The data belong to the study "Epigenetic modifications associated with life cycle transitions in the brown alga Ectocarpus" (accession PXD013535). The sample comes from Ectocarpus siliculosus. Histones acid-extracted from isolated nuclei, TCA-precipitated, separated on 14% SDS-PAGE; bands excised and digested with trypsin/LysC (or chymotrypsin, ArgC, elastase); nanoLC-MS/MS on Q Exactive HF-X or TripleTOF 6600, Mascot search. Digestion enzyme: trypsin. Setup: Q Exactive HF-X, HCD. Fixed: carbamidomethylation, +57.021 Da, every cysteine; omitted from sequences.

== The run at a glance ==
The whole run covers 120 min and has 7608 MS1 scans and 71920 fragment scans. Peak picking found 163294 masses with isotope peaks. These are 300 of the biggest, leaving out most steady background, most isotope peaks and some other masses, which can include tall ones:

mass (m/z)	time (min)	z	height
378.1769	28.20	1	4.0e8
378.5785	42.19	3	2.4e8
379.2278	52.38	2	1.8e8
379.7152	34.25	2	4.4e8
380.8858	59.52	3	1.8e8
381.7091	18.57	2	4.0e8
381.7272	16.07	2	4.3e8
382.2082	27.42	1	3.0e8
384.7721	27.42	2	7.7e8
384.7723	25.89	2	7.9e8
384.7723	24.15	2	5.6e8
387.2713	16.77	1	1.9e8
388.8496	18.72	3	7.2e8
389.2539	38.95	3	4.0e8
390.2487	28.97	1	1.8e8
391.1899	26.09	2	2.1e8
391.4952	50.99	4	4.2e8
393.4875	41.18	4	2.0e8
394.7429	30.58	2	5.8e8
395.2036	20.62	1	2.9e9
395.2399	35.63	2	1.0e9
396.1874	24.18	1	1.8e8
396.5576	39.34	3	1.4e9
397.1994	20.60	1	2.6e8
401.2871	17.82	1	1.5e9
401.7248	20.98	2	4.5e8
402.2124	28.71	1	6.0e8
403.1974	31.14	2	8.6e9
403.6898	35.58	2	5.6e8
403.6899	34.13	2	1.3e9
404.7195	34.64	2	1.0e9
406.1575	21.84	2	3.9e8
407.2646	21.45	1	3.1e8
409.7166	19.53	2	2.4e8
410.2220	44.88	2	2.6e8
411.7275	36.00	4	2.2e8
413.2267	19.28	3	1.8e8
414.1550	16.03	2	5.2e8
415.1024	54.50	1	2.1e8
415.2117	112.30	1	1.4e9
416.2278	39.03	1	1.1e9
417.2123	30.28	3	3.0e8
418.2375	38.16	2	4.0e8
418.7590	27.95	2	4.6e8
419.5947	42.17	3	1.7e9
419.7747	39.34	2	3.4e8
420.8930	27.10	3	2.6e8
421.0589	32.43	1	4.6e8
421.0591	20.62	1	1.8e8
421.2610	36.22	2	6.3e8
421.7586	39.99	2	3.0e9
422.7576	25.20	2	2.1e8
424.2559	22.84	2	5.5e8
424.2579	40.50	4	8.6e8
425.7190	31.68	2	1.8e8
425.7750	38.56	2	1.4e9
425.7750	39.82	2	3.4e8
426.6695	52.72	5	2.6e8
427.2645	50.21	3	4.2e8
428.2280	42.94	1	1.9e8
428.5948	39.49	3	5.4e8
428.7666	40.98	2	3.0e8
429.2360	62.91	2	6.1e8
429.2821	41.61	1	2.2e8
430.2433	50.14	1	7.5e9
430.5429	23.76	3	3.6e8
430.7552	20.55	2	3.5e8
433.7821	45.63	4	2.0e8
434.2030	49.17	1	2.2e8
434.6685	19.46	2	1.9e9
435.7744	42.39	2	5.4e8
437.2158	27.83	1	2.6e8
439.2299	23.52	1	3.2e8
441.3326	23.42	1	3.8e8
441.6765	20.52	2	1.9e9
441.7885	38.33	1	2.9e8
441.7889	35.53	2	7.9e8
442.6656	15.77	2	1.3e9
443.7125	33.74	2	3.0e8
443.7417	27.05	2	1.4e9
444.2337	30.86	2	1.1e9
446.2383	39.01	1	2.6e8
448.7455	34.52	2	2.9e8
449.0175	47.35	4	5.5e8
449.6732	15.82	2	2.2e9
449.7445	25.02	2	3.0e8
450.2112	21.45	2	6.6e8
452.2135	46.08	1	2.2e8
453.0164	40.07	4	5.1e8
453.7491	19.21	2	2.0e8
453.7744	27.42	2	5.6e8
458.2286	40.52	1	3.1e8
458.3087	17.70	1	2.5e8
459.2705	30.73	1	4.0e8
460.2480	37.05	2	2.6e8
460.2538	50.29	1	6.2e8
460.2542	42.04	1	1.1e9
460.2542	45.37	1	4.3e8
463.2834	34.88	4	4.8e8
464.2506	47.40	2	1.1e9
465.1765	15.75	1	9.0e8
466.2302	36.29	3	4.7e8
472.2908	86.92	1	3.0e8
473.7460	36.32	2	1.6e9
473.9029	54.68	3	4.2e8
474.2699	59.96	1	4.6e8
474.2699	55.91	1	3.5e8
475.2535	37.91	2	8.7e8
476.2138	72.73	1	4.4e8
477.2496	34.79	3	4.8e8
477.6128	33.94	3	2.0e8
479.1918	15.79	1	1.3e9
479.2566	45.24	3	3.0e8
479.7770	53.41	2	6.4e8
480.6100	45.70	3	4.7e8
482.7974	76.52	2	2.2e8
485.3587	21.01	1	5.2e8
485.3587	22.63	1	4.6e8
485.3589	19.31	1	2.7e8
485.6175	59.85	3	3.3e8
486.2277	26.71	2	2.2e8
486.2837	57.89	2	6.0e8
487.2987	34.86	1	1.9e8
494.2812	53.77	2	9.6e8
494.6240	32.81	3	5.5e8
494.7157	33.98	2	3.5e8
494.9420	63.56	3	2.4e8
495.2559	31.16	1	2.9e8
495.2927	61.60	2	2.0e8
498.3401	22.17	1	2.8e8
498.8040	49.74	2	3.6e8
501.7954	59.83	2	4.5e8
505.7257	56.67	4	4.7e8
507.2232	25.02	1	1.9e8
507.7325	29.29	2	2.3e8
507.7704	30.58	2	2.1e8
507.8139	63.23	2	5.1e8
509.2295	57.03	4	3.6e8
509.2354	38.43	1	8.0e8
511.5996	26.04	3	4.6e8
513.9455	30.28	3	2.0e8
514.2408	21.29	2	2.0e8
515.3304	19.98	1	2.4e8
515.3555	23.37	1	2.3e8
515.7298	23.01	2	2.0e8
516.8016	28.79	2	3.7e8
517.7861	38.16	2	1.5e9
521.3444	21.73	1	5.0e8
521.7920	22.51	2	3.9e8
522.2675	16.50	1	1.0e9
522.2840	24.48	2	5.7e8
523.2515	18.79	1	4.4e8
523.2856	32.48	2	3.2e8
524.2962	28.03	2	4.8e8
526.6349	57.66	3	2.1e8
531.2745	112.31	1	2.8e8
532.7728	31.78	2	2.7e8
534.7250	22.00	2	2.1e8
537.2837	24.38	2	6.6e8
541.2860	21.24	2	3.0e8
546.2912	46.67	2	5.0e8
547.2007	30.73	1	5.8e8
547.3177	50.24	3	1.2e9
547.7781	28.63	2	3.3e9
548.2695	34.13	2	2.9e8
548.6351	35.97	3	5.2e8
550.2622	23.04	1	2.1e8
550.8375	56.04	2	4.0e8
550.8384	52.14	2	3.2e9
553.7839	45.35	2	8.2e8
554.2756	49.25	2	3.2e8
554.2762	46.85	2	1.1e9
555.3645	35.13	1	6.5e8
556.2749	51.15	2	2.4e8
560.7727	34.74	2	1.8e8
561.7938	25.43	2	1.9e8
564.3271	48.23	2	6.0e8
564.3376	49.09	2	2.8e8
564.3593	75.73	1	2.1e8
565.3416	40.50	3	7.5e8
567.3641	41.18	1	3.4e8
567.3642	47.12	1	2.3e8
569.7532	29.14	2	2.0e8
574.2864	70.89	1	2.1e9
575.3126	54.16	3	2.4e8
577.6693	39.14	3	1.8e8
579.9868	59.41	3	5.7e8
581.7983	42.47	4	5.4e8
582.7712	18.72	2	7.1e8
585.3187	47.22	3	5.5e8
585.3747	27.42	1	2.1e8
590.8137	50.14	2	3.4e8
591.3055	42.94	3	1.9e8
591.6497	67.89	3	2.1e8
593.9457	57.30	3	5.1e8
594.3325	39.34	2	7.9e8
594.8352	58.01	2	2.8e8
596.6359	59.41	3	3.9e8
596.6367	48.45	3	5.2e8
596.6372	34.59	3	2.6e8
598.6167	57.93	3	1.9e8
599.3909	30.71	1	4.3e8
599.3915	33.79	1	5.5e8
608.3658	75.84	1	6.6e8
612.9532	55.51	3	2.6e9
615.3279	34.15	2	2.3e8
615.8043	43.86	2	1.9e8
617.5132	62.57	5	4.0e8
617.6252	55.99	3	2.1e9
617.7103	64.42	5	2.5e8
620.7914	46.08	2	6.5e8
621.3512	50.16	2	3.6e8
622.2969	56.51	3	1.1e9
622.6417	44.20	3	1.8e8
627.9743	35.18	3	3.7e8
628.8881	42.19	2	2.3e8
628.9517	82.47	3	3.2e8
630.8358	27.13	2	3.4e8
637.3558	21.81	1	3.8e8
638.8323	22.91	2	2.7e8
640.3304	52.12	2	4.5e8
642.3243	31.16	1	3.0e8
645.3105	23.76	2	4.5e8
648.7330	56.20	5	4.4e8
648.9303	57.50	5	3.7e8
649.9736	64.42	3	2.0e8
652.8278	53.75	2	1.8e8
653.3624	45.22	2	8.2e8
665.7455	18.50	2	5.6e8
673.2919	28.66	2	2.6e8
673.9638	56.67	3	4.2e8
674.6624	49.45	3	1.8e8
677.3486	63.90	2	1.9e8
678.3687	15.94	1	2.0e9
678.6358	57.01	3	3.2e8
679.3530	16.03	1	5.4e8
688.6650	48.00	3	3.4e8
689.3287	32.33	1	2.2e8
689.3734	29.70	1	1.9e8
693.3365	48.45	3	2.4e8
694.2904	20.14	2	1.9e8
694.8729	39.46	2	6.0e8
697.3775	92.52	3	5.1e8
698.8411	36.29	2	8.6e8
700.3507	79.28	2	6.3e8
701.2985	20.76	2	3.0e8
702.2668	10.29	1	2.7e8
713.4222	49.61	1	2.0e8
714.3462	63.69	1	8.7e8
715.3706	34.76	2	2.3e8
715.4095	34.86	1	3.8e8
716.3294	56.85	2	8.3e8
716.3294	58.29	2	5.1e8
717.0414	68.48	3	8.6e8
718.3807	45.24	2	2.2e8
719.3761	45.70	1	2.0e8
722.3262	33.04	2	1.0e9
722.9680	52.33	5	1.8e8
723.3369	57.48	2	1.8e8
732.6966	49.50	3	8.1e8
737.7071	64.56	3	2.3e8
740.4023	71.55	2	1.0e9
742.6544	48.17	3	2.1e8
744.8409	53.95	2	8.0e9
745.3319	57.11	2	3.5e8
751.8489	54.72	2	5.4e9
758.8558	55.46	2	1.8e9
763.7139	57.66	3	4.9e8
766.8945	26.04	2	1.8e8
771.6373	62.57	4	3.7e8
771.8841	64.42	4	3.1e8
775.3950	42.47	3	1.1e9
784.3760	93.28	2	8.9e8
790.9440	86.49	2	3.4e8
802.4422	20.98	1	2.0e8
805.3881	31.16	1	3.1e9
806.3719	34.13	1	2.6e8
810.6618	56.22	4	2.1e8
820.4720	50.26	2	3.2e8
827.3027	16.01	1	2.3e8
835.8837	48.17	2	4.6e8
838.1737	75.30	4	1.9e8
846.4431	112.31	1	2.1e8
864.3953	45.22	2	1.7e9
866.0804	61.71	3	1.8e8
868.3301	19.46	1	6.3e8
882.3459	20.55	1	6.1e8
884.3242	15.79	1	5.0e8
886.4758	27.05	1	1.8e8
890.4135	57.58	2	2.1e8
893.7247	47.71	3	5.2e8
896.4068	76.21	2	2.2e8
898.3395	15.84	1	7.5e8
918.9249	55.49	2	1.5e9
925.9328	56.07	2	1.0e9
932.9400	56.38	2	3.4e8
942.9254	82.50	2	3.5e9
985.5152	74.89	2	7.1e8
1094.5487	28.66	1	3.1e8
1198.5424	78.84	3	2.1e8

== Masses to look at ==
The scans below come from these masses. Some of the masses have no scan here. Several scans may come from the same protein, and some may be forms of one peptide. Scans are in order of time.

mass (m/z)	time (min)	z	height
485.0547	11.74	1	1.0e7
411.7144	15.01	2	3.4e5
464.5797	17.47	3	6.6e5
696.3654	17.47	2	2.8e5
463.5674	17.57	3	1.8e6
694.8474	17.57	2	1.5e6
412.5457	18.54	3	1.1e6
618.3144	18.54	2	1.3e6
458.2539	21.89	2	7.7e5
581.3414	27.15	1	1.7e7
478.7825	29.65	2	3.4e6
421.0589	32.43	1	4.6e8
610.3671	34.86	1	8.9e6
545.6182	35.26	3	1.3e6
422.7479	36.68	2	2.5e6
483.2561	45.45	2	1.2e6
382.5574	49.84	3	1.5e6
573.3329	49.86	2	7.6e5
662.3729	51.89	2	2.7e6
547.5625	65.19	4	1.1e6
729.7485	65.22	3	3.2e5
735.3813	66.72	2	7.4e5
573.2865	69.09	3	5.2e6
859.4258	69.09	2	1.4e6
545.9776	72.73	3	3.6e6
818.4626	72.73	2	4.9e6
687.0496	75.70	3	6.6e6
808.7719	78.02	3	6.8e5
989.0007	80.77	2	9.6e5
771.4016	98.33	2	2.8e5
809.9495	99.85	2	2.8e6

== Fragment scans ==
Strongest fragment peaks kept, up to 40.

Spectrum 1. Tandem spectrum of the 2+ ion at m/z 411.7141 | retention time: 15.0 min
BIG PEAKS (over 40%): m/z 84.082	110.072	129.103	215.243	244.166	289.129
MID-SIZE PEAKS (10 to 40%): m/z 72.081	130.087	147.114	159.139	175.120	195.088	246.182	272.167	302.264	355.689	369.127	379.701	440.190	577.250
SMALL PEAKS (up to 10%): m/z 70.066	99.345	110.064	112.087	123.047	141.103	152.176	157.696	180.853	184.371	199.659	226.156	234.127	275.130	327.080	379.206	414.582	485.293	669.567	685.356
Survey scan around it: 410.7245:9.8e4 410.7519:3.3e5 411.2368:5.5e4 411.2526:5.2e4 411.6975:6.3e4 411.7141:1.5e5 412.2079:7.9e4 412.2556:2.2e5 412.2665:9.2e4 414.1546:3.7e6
Peptide candidates: {"HGSSAHVK": 0.85, "something else": 0.15}
From: Fibronectin type-III domain-containing protein (Esi_0092_0043, D7G8V8)
Peak labels: 72.081 [V immonium], 84.082 [K-NH3 immonium], 110.072 [H immonium], 129.103 [y1-H2O], 130.087 [y1-NH3], 147.114 [y1], 195.088 [b2], 246.182 [y2], 289.129 [b6 2+], 440.190 [b5], 577.250 [b6]

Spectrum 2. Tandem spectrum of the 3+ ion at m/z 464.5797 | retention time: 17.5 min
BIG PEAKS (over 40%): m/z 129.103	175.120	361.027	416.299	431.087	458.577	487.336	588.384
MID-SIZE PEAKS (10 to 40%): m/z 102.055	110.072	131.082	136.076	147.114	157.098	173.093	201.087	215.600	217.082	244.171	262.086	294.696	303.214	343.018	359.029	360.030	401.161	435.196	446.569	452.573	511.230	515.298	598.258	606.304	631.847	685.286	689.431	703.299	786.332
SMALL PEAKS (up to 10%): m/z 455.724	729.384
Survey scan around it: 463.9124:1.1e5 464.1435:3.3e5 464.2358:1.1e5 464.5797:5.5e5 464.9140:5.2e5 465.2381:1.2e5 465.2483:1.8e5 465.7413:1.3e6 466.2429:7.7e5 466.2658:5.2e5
Peptide candidates: {"EGGRESSTTAIKR": 0.99}
From: N-acetyltransferase domain-containing protein (Esi_0444_0002, D7G199)
Peak labels: 102.055 [a1], 173.093 [int. TA], 175.120 [y1], 217.082 [int. ES], 244.171 [y4 2+], 294.696 [y5 2+], 303.214 [y2], 416.299 [y3], 458.577 [p-H2O 3+], 487.336 [y4], 511.230 [b5-H2O], 588.384 [y5], 598.258 [b6-H2O], 631.847 [y12 2+], 685.286 [b7-H2O], 689.431 [y6], 703.299 [b7], 786.332 [b8-H2O]

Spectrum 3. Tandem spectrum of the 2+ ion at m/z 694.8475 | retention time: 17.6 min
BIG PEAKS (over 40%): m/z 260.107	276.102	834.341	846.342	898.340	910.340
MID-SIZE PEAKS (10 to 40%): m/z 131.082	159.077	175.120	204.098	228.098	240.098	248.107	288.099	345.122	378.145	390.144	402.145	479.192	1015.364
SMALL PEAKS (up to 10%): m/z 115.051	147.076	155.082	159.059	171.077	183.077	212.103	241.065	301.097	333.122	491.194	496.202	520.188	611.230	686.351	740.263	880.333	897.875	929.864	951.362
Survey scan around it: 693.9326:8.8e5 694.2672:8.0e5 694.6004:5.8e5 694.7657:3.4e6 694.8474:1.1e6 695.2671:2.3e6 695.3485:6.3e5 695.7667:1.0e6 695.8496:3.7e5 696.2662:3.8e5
Peptide candidates: {"AGATTTEGGAGRPSR": 0.60, "something else": 0.40}
From: N-acetyltransferase domain-containing protein (Esi_0444_0002, D7G199), if the peptide is right
Peak labels: 175.120 [y1]

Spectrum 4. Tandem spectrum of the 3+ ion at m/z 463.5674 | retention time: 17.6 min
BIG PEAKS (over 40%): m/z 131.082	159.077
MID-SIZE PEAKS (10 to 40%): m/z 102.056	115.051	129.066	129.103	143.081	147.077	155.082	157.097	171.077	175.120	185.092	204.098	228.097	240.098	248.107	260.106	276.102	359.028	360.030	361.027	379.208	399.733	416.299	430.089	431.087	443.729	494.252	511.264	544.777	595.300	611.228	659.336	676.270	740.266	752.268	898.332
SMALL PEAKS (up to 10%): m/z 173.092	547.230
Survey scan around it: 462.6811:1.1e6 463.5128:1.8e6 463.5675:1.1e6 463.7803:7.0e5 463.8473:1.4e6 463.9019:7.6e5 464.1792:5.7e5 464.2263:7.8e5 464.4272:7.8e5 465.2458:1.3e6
Peptide candidates: {"AGATTTEGGAGRPSR": 0.99}
From: N-acetyltransferase domain-containing protein (Esi_0444_0002, D7G199)
Peak labels: 102.056 [E immonium], 129.066 [b2], 175.120 [y1], 379.208 [y8 2+], 443.729 [y9 2+], 494.252 [y10 2+], 544.777 [y11 2+], 595.300 [y12 2+], 659.336 [y14 2+]

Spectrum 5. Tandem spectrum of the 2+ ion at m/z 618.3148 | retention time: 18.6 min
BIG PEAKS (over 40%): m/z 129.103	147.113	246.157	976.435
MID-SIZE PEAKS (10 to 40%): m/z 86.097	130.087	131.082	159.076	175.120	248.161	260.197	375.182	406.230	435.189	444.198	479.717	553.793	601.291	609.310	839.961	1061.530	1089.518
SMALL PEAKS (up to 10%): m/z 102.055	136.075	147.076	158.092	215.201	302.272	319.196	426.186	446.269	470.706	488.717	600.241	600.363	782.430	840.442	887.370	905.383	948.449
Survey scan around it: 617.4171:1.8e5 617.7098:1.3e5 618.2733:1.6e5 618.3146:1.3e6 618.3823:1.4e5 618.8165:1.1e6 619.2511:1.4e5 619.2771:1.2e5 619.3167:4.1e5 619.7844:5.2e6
Compared with scan 2, the neutral mass is about 156.10 Da lighter. Shifted by that mass, divided by the ion's charge: that scan's y2 to 147.113 (y1 here), y3 to 260.197 (y2 here), y12 2+ to 553.793 (y11 2+ here).
Peptide candidates: {"EGGRESSTTAIK": 0.85, "something else": 0.15}
From: N-acetyltransferase domain-containing protein (Esi_0444_0002, D7G199)
Peak labels: 86.097 [L/I immonium], 102.055 [a1], 129.103 [y1-H2O], 130.087 [y1-NH3], 147.113 [y1], 159.076 [a2], 260.197 [y2], 444.198 [b9-H2O 2+], 479.717 [b10-H2O 2+], 488.717 [b10 2+], 553.793 [y11 2+], 609.310 [p-H2O 2+], 976.435 [b10], 1061.530 [a11], 1089.518 [b11]

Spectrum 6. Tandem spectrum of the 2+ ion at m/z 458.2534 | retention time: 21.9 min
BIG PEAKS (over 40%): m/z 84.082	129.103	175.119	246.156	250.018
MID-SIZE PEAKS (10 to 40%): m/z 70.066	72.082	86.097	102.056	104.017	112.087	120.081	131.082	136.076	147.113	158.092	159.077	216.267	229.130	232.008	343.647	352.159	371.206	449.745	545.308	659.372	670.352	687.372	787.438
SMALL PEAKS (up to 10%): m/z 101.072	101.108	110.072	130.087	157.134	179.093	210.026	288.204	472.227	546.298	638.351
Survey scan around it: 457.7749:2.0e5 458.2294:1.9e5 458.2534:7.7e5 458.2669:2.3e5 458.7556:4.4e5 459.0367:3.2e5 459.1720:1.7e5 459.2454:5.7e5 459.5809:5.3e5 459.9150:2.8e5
Peptide candidates: {"RVDGLEAR": 0.55, "something else": 0.45}
From: Dynein heavy chain, cytoplasmic (DYHC8, D8LRI5), if the peptide is right
Peak labels: 72.082 [V immonium], 86.097 [L/I immonium], 102.056 [E immonium], 112.087 [R-NH3 immonium], 158.092 [y1-NH3], 175.119 [y1], 229.130 [y2-NH3], 246.156 [y2], 371.206 [b3], 449.745 [p-NH3 2+], 545.308 [y5], 670.352 [b6]

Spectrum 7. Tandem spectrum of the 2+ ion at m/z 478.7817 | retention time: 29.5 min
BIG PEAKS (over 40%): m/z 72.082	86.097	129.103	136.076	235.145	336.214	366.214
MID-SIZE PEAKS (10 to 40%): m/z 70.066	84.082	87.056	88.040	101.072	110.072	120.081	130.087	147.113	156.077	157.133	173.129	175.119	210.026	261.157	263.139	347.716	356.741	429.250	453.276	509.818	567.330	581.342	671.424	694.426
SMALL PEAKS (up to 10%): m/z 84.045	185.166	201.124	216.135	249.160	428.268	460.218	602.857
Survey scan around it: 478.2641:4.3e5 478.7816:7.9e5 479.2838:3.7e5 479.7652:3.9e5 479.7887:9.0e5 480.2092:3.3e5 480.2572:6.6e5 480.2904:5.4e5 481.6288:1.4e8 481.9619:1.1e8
Peptide candidates: {"VYLSKPLH": 0.99}
From: N-acetyltransferase domain-containing protein (Esi_0444_0002, D7G199)
Peak labels: 70.066 [P immonium], 72.082 [V immonium], 84.082 [K-NH3 immonium], 86.097 [L/I immonium], 110.072 [H immonium], 136.076 [Y immonium], 156.077 [y1], 173.129 [int. LS-CO], 201.124 [int. LS], 216.135 [int. SK], 235.145 [a2], 263.139 [b2], 347.716 [y6 2+], 366.214 [y3], 429.250 [y7 2+], 581.342 [y5], 694.426 [y6]

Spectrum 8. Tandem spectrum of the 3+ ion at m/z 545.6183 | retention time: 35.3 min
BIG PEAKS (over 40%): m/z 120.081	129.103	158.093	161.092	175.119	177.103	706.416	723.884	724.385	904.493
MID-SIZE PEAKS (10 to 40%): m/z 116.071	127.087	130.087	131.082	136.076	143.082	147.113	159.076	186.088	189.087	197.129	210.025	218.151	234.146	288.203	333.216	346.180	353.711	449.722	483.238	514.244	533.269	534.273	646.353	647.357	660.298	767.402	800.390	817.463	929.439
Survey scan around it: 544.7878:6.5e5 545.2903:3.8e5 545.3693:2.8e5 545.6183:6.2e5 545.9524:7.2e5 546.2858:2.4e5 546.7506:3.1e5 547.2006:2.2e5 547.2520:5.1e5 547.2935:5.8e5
Peptide candidates: {"TSGTREPAEPYLVSK": 0.99}
From: Fibronectin type-III domain-containing protein (Esi_0092_0043, D7G8V8)
Peak labels: 129.103 [y1-H2O], 130.087 [y1-NH3], 136.076 [Y immonium], 147.113 [y1], 161.092 [a2], 189.087 [b2], 234.146 [y2], 333.216 [y3], 353.711 [y6 2+], 706.416 [y6], 723.884 [y13 2+], 724.385 [y13 2+ isotope], 767.402 [y14 2+], 800.390 [b8], 929.439 [b9]

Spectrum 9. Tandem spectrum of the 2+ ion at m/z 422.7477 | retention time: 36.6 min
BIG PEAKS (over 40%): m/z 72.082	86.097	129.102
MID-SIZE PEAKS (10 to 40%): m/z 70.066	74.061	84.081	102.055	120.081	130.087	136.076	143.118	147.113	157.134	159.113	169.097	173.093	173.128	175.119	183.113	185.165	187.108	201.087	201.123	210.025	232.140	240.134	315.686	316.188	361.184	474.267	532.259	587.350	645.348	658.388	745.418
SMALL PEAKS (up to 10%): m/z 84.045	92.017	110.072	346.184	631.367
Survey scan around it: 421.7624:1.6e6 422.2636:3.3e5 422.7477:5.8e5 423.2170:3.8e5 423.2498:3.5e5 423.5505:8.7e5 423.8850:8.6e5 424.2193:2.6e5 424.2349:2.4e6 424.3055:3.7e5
Peptide candidates: {"VSALLEGR": 0.99}
From: Dynein heavy chain, cytoplasmic (DYHC8, D8LRI5)
Peak labels: 72.082 [V immonium], 84.045 [E-H2O immonium], 86.097 [L/I immonium], 102.055 [E immonium], 159.113 [a2], 169.097 [b2-H2O], 175.119 [y1], 187.108 [b2], 232.140 [y2], 240.134 [b3-H2O], 361.184 [y3], 474.267 [y4], 587.350 [y5], 658.388 [y6], 745.418 [y7]

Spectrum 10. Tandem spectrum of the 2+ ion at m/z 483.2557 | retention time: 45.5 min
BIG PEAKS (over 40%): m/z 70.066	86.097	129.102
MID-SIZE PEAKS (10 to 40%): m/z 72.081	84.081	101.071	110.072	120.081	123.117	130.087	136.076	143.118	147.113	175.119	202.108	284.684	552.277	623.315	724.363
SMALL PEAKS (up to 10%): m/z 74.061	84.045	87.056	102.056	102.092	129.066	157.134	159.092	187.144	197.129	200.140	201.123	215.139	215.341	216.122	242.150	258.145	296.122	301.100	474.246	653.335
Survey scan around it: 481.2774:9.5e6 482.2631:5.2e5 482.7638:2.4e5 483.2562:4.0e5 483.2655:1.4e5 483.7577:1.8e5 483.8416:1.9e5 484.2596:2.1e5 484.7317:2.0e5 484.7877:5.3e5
Peptide candidates: {"GALTAFTER": 0.99}
From: Holocytochrome c-type synthase (Esi_0016_0168, D7FLN0)
Peak labels: 74.061 [T immonium], 84.045 [E-H2O immonium], 86.097 [L/I immonium], 101.071 [a2], 102.056 [E immonium], 120.081 [F immonium], 129.066 [b2], 175.119 [y1], 242.150 [b3], 474.246 [p-H2O 2+], 552.277 [y4], 623.315 [y5], 724.363 [y6]

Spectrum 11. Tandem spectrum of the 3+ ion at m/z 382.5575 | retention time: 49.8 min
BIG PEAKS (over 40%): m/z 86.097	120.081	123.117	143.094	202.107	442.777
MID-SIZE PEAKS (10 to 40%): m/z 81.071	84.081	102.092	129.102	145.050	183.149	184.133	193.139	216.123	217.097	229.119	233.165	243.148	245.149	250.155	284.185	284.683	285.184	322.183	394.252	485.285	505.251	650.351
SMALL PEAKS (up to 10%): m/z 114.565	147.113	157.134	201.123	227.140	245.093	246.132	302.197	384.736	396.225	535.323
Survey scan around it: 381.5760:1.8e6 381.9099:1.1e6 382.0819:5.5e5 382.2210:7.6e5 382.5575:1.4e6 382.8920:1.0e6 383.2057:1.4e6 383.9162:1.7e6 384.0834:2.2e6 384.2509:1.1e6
Peptide candidates: {"FNPLFVRPR": 0.90}
From: Dynein heavy chain, cytoplasmic (DYHC8, D8LRI5)
Peak labels: 86.097 [L/I immonium], 120.081 [F immonium], 245.093 [b2-NH3], 394.252 [y6 2+], 442.777 [y7 2+]

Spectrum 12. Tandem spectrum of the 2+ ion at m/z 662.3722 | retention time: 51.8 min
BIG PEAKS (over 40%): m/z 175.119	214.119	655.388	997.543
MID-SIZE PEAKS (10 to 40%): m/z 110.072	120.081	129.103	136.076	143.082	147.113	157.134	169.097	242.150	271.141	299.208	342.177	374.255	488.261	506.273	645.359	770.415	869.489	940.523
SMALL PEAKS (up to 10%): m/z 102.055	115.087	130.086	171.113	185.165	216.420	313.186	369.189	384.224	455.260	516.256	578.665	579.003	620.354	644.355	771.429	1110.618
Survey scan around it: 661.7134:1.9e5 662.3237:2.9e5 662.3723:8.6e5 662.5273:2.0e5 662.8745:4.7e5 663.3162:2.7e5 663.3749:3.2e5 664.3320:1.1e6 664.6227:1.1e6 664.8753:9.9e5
Peptide candidates: {"AAAIGAVDPALAQR": 0.99}
From: Uncharacterized protein (Esi_0000_0251, D8LB55)
Peak labels: 115.087 [a2], 143.082 [b2], 169.097 [int. PA], 171.113 [int. IG], 175.119 [y1], 214.119 [b3], 242.150 [int. AIG], 313.186 [int. LAQ], 384.224 [b5], 455.260 [b6], 655.388 [y6], 770.415 [y7], 869.489 [y8], 940.523 [y9], 997.543 [y10], 1110.618 [y11]

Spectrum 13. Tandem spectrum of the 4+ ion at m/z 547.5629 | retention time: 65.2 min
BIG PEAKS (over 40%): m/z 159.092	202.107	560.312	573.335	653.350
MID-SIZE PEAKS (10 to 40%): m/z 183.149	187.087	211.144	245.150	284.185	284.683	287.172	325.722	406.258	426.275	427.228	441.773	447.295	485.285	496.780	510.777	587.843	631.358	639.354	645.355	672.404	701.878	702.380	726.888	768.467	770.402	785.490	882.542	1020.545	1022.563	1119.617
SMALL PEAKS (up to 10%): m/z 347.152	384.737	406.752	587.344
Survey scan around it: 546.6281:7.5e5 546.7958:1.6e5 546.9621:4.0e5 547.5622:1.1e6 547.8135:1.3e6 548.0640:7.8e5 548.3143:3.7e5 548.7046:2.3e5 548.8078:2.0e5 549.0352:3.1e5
Peptide candidates: {"PPSSRPLDGLVWPLVPNSKK": 0.90}
From: Uncharacterized protein (Esi_0000_0251, D8LB55)
Peak labels: 159.092 [W immonium], 183.149 [int. PL-CO], 211.144 [int. PL], 287.172 [y5 2+], 384.737 [y7-NH3 2+], 427.228 [int. PNSK], 441.773 [y8 2+], 510.777 [b10 2+], 560.312 [b11 2+], 573.335 [y5], 653.350 [b12 2+], 672.404 [y6], 701.878 [b13 2+], 702.380 [b13 2+ isotope], 768.467 [y7-NH3], 785.490 [y7], 882.542 [y8], 1020.545 [b10], 1119.617 [b11]

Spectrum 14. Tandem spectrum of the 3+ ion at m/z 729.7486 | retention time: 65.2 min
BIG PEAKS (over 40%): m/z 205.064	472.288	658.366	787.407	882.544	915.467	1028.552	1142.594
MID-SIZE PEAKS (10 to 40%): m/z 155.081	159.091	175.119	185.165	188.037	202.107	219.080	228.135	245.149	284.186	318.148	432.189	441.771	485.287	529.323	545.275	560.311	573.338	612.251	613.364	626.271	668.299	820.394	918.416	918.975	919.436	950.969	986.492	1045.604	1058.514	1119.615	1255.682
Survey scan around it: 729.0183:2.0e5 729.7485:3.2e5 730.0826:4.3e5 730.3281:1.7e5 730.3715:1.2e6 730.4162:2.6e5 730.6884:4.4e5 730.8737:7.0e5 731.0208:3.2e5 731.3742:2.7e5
Same neutral mass as scan 13, in a different charge state and at about the same time. Shared peaks include that scan's b11, b11 2+, y5, y8 and y8 2+.
Peptide candidates: {"PPSSRPLDGLVWPLVPNSKK": 0.60, "something else": 0.40}
From: Uncharacterized protein (Esi_0000_0251, D8LB55), if the peptide is right
Peak labels: 159.091 [W immonium], 441.771 [y8 2+], 560.311 [b11 2+], 573.338 [y5], 882.544 [y8], 1045.604 [y19 2+], 1119.615 [b11]

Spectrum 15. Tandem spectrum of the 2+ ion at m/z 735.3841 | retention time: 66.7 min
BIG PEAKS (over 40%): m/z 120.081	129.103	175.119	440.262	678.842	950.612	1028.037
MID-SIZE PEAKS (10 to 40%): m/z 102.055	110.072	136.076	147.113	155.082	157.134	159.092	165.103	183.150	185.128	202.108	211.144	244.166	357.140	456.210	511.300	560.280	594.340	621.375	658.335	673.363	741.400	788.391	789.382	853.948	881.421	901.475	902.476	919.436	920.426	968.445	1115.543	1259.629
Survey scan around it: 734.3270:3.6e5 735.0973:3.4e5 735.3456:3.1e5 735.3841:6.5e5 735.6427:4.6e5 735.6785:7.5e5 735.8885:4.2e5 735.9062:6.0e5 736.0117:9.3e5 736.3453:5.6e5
Peptide candidates: {"LPGSDVLDLGAEGAR": 0.99}
From: Dynein heavy chain, cytoplasmic (DYHC8, D8LRI5)
Peak labels: 102.055 [E immonium], 175.119 [y1], 183.150 [a2], 211.144 [b2], 357.140 [int. PGSD], 456.210 [int. PGSDV], 560.280 [y6], 673.363 [y7], 678.842 [y14 2+], 788.391 [y8], 901.475 [y9], 1259.629 [y13]

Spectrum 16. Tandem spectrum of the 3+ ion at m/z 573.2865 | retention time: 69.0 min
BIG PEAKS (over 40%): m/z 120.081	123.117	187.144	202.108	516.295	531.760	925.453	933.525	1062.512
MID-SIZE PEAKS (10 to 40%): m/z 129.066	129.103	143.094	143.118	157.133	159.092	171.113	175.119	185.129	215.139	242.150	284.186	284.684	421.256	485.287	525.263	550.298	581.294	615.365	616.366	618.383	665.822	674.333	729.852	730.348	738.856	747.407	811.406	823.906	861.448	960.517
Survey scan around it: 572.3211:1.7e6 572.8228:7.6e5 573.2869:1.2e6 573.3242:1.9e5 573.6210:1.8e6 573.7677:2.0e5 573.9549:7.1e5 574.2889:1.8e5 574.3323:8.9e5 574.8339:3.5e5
Peptide candidates: {"AGLEWVHNNFEFVR": 0.99}
From: Uncharacterized protein (Esi_0000_0251, D8LB55)
Peak labels: 120.081 [F immonium], 129.066 [b2], 143.118 [int. GL-CO], 159.092 [W immonium], 171.113 [int. GL], 175.119 [y1], 242.150 [b3], 421.256 [y3], 531.760 [y8 2+], 550.298 [y4], 581.294 [y9 2+], 665.822 [y10-NH3 2+], 674.333 [y10 2+], 729.852 [y11-H2O 2+], 730.348 [y11-NH3 2+], 738.856 [y11 2+], 811.406 [y6], 823.906 [y13 2+], 925.453 [y7], 1062.512 [y8]

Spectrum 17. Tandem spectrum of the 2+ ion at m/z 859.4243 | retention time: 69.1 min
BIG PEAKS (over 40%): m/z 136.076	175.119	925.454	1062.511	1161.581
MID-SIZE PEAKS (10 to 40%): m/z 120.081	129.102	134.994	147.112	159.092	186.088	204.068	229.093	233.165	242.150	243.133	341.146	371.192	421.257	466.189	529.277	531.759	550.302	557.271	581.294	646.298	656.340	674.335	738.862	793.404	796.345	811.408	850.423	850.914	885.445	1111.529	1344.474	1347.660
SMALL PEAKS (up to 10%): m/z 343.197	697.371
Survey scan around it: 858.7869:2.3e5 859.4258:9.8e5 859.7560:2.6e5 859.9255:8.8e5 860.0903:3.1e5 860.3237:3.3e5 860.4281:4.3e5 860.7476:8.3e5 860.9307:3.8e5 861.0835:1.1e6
Same neutral mass as scan 16, at another charge and at about the same time. The peaks in common include that scan's y4, y6, y7, y8, y8 2+, y9 2+, y10 2+ and y11 2+.
Peptide candidates: {"AGLEWVHNNFEFVR": 0.99}
From: Uncharacterized protein (Esi_0000_0251, D8LB55)
Peak labels: 120.081 [F immonium], 159.092 [W immonium], 175.119 [y1], 229.093 [int. NN], 242.150 [b3], 243.133 [int. LE], 343.197 [a4], 371.192 [b4], 421.257 [y3], 529.277 [a5], 531.759 [y8 2+], 550.302 [y4], 557.271 [b5], 581.294 [y9 2+], 656.340 [b6], 674.335 [y10 2+], 697.371 [y5], 738.862 [y11 2+], 793.404 [b7], 811.408 [y6], 850.423 [p-H2O 2+], 850.914 [p-NH3 2+], 925.454 [y7], 1062.511 [y8], 1161.581 [y9], 1347.660 [y10]

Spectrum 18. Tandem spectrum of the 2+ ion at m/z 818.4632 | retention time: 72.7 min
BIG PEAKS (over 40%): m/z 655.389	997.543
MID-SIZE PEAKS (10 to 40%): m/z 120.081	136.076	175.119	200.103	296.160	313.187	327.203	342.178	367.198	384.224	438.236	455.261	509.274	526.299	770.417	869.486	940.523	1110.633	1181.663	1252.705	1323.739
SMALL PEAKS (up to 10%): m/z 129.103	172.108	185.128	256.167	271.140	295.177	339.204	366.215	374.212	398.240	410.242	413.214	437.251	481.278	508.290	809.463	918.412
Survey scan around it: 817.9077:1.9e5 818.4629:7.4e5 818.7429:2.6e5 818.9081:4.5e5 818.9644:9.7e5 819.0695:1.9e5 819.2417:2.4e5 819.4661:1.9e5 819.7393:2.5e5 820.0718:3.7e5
Compared with scan 12, this peptide measures about 312.18 Da heavier. Shared peaks include scan 12's y1, y6, y7, y8, y9, y10 and y11. Shifted by that mass: that scan's b2 to 455.261 (b5 here), b3 to 526.299 (b6 here).
Peptide candidates: {"QALAAAIGAVDPALAQR": 0.99}
From: Uncharacterized protein (Esi_0000_0251, D8LB55)
Peak labels: 172.108 [a2], 175.119 [y1], 185.128 [int. AL], 200.103 [b2], 256.167 [int. ALA], 295.177 [b3-H2O], 296.160 [b3-NH3], 313.187 [b3], 327.203 [int. ALAA], 366.215 [b4-H2O], 367.198 [b4-NH3], 374.212 [y3], 384.224 [b4], 437.251 [b5-H2O], 438.236 [b5-NH3], 455.261 [b5], 481.278 [int. PALAQ], 508.290 [b6-H2O], 509.274 [b6-NH3], 526.299 [b6], 655.389 [y6], 770.417 [y7], 809.463 [p-H2O 2+], 869.486 [y8], 940.523 [y9], 997.543 [y10], 1110.633 [y11], 1181.663 [y12], 1252.705 [y13], 1323.739 [y14]

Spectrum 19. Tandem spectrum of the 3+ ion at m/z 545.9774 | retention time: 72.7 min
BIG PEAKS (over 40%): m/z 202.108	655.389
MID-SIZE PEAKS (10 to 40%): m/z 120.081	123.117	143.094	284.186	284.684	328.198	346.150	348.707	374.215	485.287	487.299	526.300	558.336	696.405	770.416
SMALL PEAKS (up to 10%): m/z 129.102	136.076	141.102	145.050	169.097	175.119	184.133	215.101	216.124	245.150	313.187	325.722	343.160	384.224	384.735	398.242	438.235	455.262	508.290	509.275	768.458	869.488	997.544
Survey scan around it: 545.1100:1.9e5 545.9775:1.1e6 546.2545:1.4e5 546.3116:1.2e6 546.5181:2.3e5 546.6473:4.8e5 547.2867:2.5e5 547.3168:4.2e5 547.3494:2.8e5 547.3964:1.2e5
Same neutral mass as scan 18, at another charge and at about the same time. The peaks in common include scan 18's b5, b6, y1, y3, y6, y7, y8 and y10.
Peptide candidates: {"QALAAAIGAVDPALAQR": 0.99}
From: Uncharacterized protein (Esi_0000_0251, D8LB55)
Peak labels: 141.102 [int. PA-CO], 169.097 [int. PA], 175.119 [y1], 215.101 [int. VD], 313.187 [b3], 328.198 [y6 2+], 343.160 [int. GAVD], 374.215 [y3], 384.224 [b4], 438.235 [b5-NH3], 455.262 [b5], 487.299 [y4], 508.290 [b6-H2O], 509.275 [b6-NH3], 526.300 [b6], 558.336 [y5], 655.389 [y6], 696.405 [b8], 770.416 [y7], 869.488 [y8], 997.544 [y10]

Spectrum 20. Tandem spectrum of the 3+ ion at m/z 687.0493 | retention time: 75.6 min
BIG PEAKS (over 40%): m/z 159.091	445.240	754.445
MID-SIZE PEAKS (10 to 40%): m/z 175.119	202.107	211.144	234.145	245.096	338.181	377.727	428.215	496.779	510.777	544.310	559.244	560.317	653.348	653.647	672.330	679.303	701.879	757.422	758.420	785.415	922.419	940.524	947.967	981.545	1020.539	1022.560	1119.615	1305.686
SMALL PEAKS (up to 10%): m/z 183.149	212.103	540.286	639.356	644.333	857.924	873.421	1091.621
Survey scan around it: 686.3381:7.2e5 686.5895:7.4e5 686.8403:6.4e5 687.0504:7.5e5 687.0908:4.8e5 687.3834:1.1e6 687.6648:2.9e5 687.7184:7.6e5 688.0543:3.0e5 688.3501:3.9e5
Relative to scan 13, the neutral mass is about 128.10 Da lighter. Recurring here: that scan's b10, b10 2+, b11, b11 2+, b12 2+ and b13 2+. Shifted by that mass, divided by the ion's charge: that scan's y5 to 445.240 (y4 here), y6 to 544.310 (y5 here), y8 to 754.445 (y7 here), y8 2+ to 377.727 (y7 2+ here).
Peptide candidates: {"PPSSRPLDGLVWPLVPNSK": 0.90}
From: Uncharacterized protein (Esi_0000_0251, D8LB55)
Peak labels: 159.091 [W immonium], 183.149 [int. PL-CO], 211.144 [int. PL], 212.103 [int. PN], 234.145 [y2], 377.727 [y7 2+], 428.215 [y4-NH3], 445.240 [y4], 510.777 [b10 2+], 544.310 [y5], 560.317 [b11 2+], 653.348 [b12 2+], 701.879 [b13 2+], 754.445 [y7], 758.420 [b14 2+], 940.524 [y8], 981.545 [y18 2+], 1020.539 [b10], 1022.560 [y9-NH3], 1091.621 [a11], 1119.615 [b11], 1305.686 [b12]
Apparently also in the isolation window: SREDALLPM[+15.9949]YLQVAHEFADLHDR (4+), giving 175.119 [y1], 540.286 [y4], 559.244 [b5], 672.330 [b6], 785.415 [b7], 873.421 [y7]

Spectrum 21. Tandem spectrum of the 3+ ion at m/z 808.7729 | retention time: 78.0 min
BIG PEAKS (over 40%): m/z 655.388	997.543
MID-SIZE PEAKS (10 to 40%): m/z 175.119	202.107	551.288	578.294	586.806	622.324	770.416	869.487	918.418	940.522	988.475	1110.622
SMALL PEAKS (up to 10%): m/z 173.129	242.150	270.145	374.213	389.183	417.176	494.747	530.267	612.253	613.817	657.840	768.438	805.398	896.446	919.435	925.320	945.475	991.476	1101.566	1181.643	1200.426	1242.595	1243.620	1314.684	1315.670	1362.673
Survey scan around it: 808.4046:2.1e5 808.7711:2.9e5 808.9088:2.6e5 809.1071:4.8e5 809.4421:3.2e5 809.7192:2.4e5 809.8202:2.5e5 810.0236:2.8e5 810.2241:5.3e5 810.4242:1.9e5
Compared with scan 18, the neutral mass is about 788.39 Da heavier. The peaks in common include that scan's y3, y6, y7, y8, y9, y10, y11 and y12. Moved by the same mass: that scan's b2 to 988.475 (b9 here), b3 to 1101.566 (b10 here), b6 to 1314.684 (b13 here).
Peptide candidates: {"STTWANKQALAAAIGAVDPALAQR": 0.99}
From: Uncharacterized protein (Esi_0000_0251, D8LB55)
Peak labels: 175.119 [y1], 242.150 [int. AIG], 374.213 [y3], 389.183 [int. TTW], 494.747 [b9 2+], 551.288 [b10 2+], 578.294 [b11-NH3 2+], 586.806 [b11 2+], 613.817 [b12-NH3 2+], 622.324 [b12 2+], 655.388 [y6], 657.840 [b13 2+], 770.416 [y7], 869.487 [y8], 940.522 [y9], 988.475 [b9], 997.543 [y10], 1101.566 [b10], 1110.622 [y11], 1181.643 [y12], 1314.684 [b13]

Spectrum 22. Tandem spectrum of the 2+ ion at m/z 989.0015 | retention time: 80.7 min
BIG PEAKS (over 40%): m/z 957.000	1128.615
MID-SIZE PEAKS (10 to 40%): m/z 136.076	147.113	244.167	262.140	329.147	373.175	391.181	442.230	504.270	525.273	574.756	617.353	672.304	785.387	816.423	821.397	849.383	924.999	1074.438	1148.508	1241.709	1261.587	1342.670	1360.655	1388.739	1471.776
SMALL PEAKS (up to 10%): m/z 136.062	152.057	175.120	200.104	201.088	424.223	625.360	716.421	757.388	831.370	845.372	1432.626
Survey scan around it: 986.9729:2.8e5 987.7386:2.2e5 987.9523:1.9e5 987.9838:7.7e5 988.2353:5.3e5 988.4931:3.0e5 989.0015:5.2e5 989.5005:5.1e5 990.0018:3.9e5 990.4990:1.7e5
Peptide candidates: no reliable match

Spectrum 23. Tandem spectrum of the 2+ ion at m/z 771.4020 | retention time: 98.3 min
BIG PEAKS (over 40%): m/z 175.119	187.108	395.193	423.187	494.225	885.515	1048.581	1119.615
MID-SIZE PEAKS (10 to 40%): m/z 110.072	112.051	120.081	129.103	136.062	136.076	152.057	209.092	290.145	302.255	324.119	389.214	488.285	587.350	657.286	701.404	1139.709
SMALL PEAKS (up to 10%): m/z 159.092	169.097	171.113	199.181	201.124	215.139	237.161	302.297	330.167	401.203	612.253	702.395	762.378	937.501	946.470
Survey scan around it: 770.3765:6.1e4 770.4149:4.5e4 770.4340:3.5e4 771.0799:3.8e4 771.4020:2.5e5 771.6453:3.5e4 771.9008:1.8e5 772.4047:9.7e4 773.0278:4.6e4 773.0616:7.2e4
Peptide candidates: {"[-17.0265]-QPDVAYLANVVVDR": 0.99}
From: N-acetyltransferase domain-containing protein (Esi_0444_0002, D7G199)
Peak labels: 136.076 [Y immonium], 171.113 [int. VA], 175.119 [y1], 209.092 [b2], 290.145 [y2], 324.119 [b3], 389.214 [y3], 395.193 [a4], 423.187 [b4], 488.285 [y4], 494.225 [b5], 587.350 [y5], 657.286 [b6], 885.515 [y8], 1048.581 [y9], 1119.615 [y10]

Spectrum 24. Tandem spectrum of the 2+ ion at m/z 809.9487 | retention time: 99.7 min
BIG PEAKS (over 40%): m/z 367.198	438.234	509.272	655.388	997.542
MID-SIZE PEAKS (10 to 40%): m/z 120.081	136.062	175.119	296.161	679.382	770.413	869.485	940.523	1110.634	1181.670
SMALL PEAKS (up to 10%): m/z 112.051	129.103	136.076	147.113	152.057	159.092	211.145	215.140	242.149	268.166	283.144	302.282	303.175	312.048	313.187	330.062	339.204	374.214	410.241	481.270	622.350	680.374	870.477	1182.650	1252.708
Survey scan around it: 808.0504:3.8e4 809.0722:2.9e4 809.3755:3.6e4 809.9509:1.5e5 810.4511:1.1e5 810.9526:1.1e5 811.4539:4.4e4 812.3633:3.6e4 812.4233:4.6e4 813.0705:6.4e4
Compared with scan 19, the neutral mass is about 17.03 Da lighter. Shared peaks include scan 19's y1, y3, y6, y7, y8 and y10. Moved by the same mass: that scan's b3 to 296.161, b4 to 367.198, b5 to 438.234, b6 to 509.272, b8 to 679.382.
Peptide candidates: {"[-17.0265]-QALAAAIGAVDPALAQR": 0.99}
From: Uncharacterized protein (Esi_0000_0251, D8LB55)
Peak labels: 175.119 [y1], 242.149 [int. AIG], 268.166 [a3], 296.161 [b3], 303.175 [y2], 313.187 [int. LAQ], 339.204 [a4], 367.198 [b4], 374.214 [y3], 410.241 [a5], 438.234 [b5], 509.272 [b6], 622.350 [b7], 655.388 [y6], 679.382 [b8], 770.413 [y7], 869.485 [y8], 940.523 [y9], 997.542 [y10], 1110.634 [y11], 1181.670 [y12], 1252.708 [y13]

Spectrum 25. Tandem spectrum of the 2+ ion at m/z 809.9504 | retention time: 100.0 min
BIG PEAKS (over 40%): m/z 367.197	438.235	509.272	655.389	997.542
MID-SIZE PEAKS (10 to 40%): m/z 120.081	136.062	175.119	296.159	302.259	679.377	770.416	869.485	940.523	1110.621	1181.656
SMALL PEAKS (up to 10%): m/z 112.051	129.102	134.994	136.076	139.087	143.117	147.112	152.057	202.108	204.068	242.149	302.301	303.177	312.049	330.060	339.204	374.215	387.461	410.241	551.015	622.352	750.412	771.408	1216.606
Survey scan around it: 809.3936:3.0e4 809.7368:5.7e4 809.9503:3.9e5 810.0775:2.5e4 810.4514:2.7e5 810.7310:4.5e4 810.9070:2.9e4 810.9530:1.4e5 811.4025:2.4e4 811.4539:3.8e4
Same precursor as scan 24 and at about the same time. The peaks in common include that scan's y3, y6, y7, y8, y9, y10, y11 and y12.
Peptide candidates: {"[-17.0265]-QALAAAIGAVDPALAQR": 0.99}
From: Uncharacterized protein (Esi_0000_0251, D8LB55)
Peak labels: 175.119 [y1], 242.149 [int. AIG], 296.159 [b3], 303.177 [y2], 339.204 [a4], 367.197 [b4], 374.215 [y3], 410.241 [a5], 438.235 [b5], 509.272 [b6], 622.352 [b7], 655.389 [y6], 679.377 [b8], 750.412 [b9], 770.416 [y7], 869.485 [y8], 940.523 [y9], 997.542 [y10], 1110.621 [y11], 1181.656 [y12]

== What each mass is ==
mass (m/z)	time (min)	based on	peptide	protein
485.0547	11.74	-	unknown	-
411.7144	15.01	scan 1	HGSSAHVK	Fibronectin type-III domain-containing protein (D7G8V8)
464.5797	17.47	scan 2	EGGRESSTTAIKR	N-acetyltransferase domain-containing protein (D7G199)
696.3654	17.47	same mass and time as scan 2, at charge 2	EGGRESSTTAIKR	N-acetyltransferase domain-containing protein (D7G199)
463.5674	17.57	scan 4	AGATTTEGGAGRPSR	N-acetyltransferase domain-containing protein (D7G199)
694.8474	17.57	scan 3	AGATTTEGGAGRPSR (uncertain)	N-acetyltransferase domain-containing protein (D7G199), if the peptide is right
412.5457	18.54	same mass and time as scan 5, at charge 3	EGGRESSTTAIK	N-acetyltransferase domain-containing protein (D7G199)
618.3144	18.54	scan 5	EGGRESSTTAIK	N-acetyltransferase domain-containing protein (D7G199)
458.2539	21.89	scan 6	RVDGLEAR (uncertain)	DYHC8, if the peptide is right
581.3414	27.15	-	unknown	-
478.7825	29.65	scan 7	VYLSKPLH	N-acetyltransferase domain-containing protein (D7G199)
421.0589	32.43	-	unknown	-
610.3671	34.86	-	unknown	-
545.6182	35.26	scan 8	TSGTREPAEPYLVSK	Fibronectin type-III domain-containing protein (D7G8V8)
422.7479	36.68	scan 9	VSALLEGR	DYHC8
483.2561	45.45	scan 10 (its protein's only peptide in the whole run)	GALTAFTER	Holocytochrome c-type synthase (D7FLN0) (rests on one peptide)
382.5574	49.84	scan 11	FNPLFVRPR	DYHC8
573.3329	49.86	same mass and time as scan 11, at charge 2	FNPLFVRPR	DYHC8
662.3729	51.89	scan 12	AAAIGAVDPALAQR	Uncharacterized protein (D8LB55)
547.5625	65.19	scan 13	PPSSRPLDGLVWPLVPNSKK	Uncharacterized protein (D8LB55)
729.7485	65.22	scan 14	PPSSRPLDGLVWPLVPNSKK (uncertain)	Uncharacterized protein (D8LB55), if the peptide is right
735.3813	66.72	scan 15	LPGSDVLDLGAEGAR	DYHC8
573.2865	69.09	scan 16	AGLEWVHNNFEFVR	Uncharacterized protein (D8LB55)
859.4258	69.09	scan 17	AGLEWVHNNFEFVR	Uncharacterized protein (D8LB55)
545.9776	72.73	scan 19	QALAAAIGAVDPALAQR	Uncharacterized protein (D8LB55)
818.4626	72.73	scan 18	QALAAAIGAVDPALAQR	Uncharacterized protein (D8LB55)
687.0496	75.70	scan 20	PPSSRPLDGLVWPLVPNSK	Uncharacterized protein (D8LB55)
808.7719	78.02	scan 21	STTWANKQALAAAIGAVDPALAQR	Uncharacterized protein (D8LB55)
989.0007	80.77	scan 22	unknown	-
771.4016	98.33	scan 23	[-17.0265]-QPDVAYLANVVVDR	N-acetyltransferase domain-containing protein (D7G199)
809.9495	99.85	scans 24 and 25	[-17.0265]-QALAAAIGAVDPALAQR	Uncharacterized protein (D8LB55)

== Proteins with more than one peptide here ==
- Scans 1 and 8: 2 peptides of Fibronectin type-III domain-containing protein (Esi_0092_0043, D7G8V8). These scans cover residues 73-87 and 215-222 of its 597 residues.
- Scans 2, 4, 5, 7 and 23: 5 peptides of N-acetyltransferase domain-containing protein (Esi_0444_0002, D7G199). These scans cover residues 241-255, 263-275, 278-291 and 343-350 of its 350 residues. Scan 3 may belong here too.
- Scans 9, 11 and 15: 3 peptides of Dynein heavy chain, cytoplasmic (DYHC8, D8LRI5). These scans cover residues 572-586, 606-613 and 630-638 of its 4791 residues. Scan 6 may belong here too.
- Scans 12, 13, 16, 17, 18, 19, 20, 21, 24 and 25: 6 peptides of Uncharacterized protein (Esi_0000_0251, D8LB55). These scans cover residues 2-21, 26-49 and 84-97 of its 559 residues. Scan 14 may belong here too.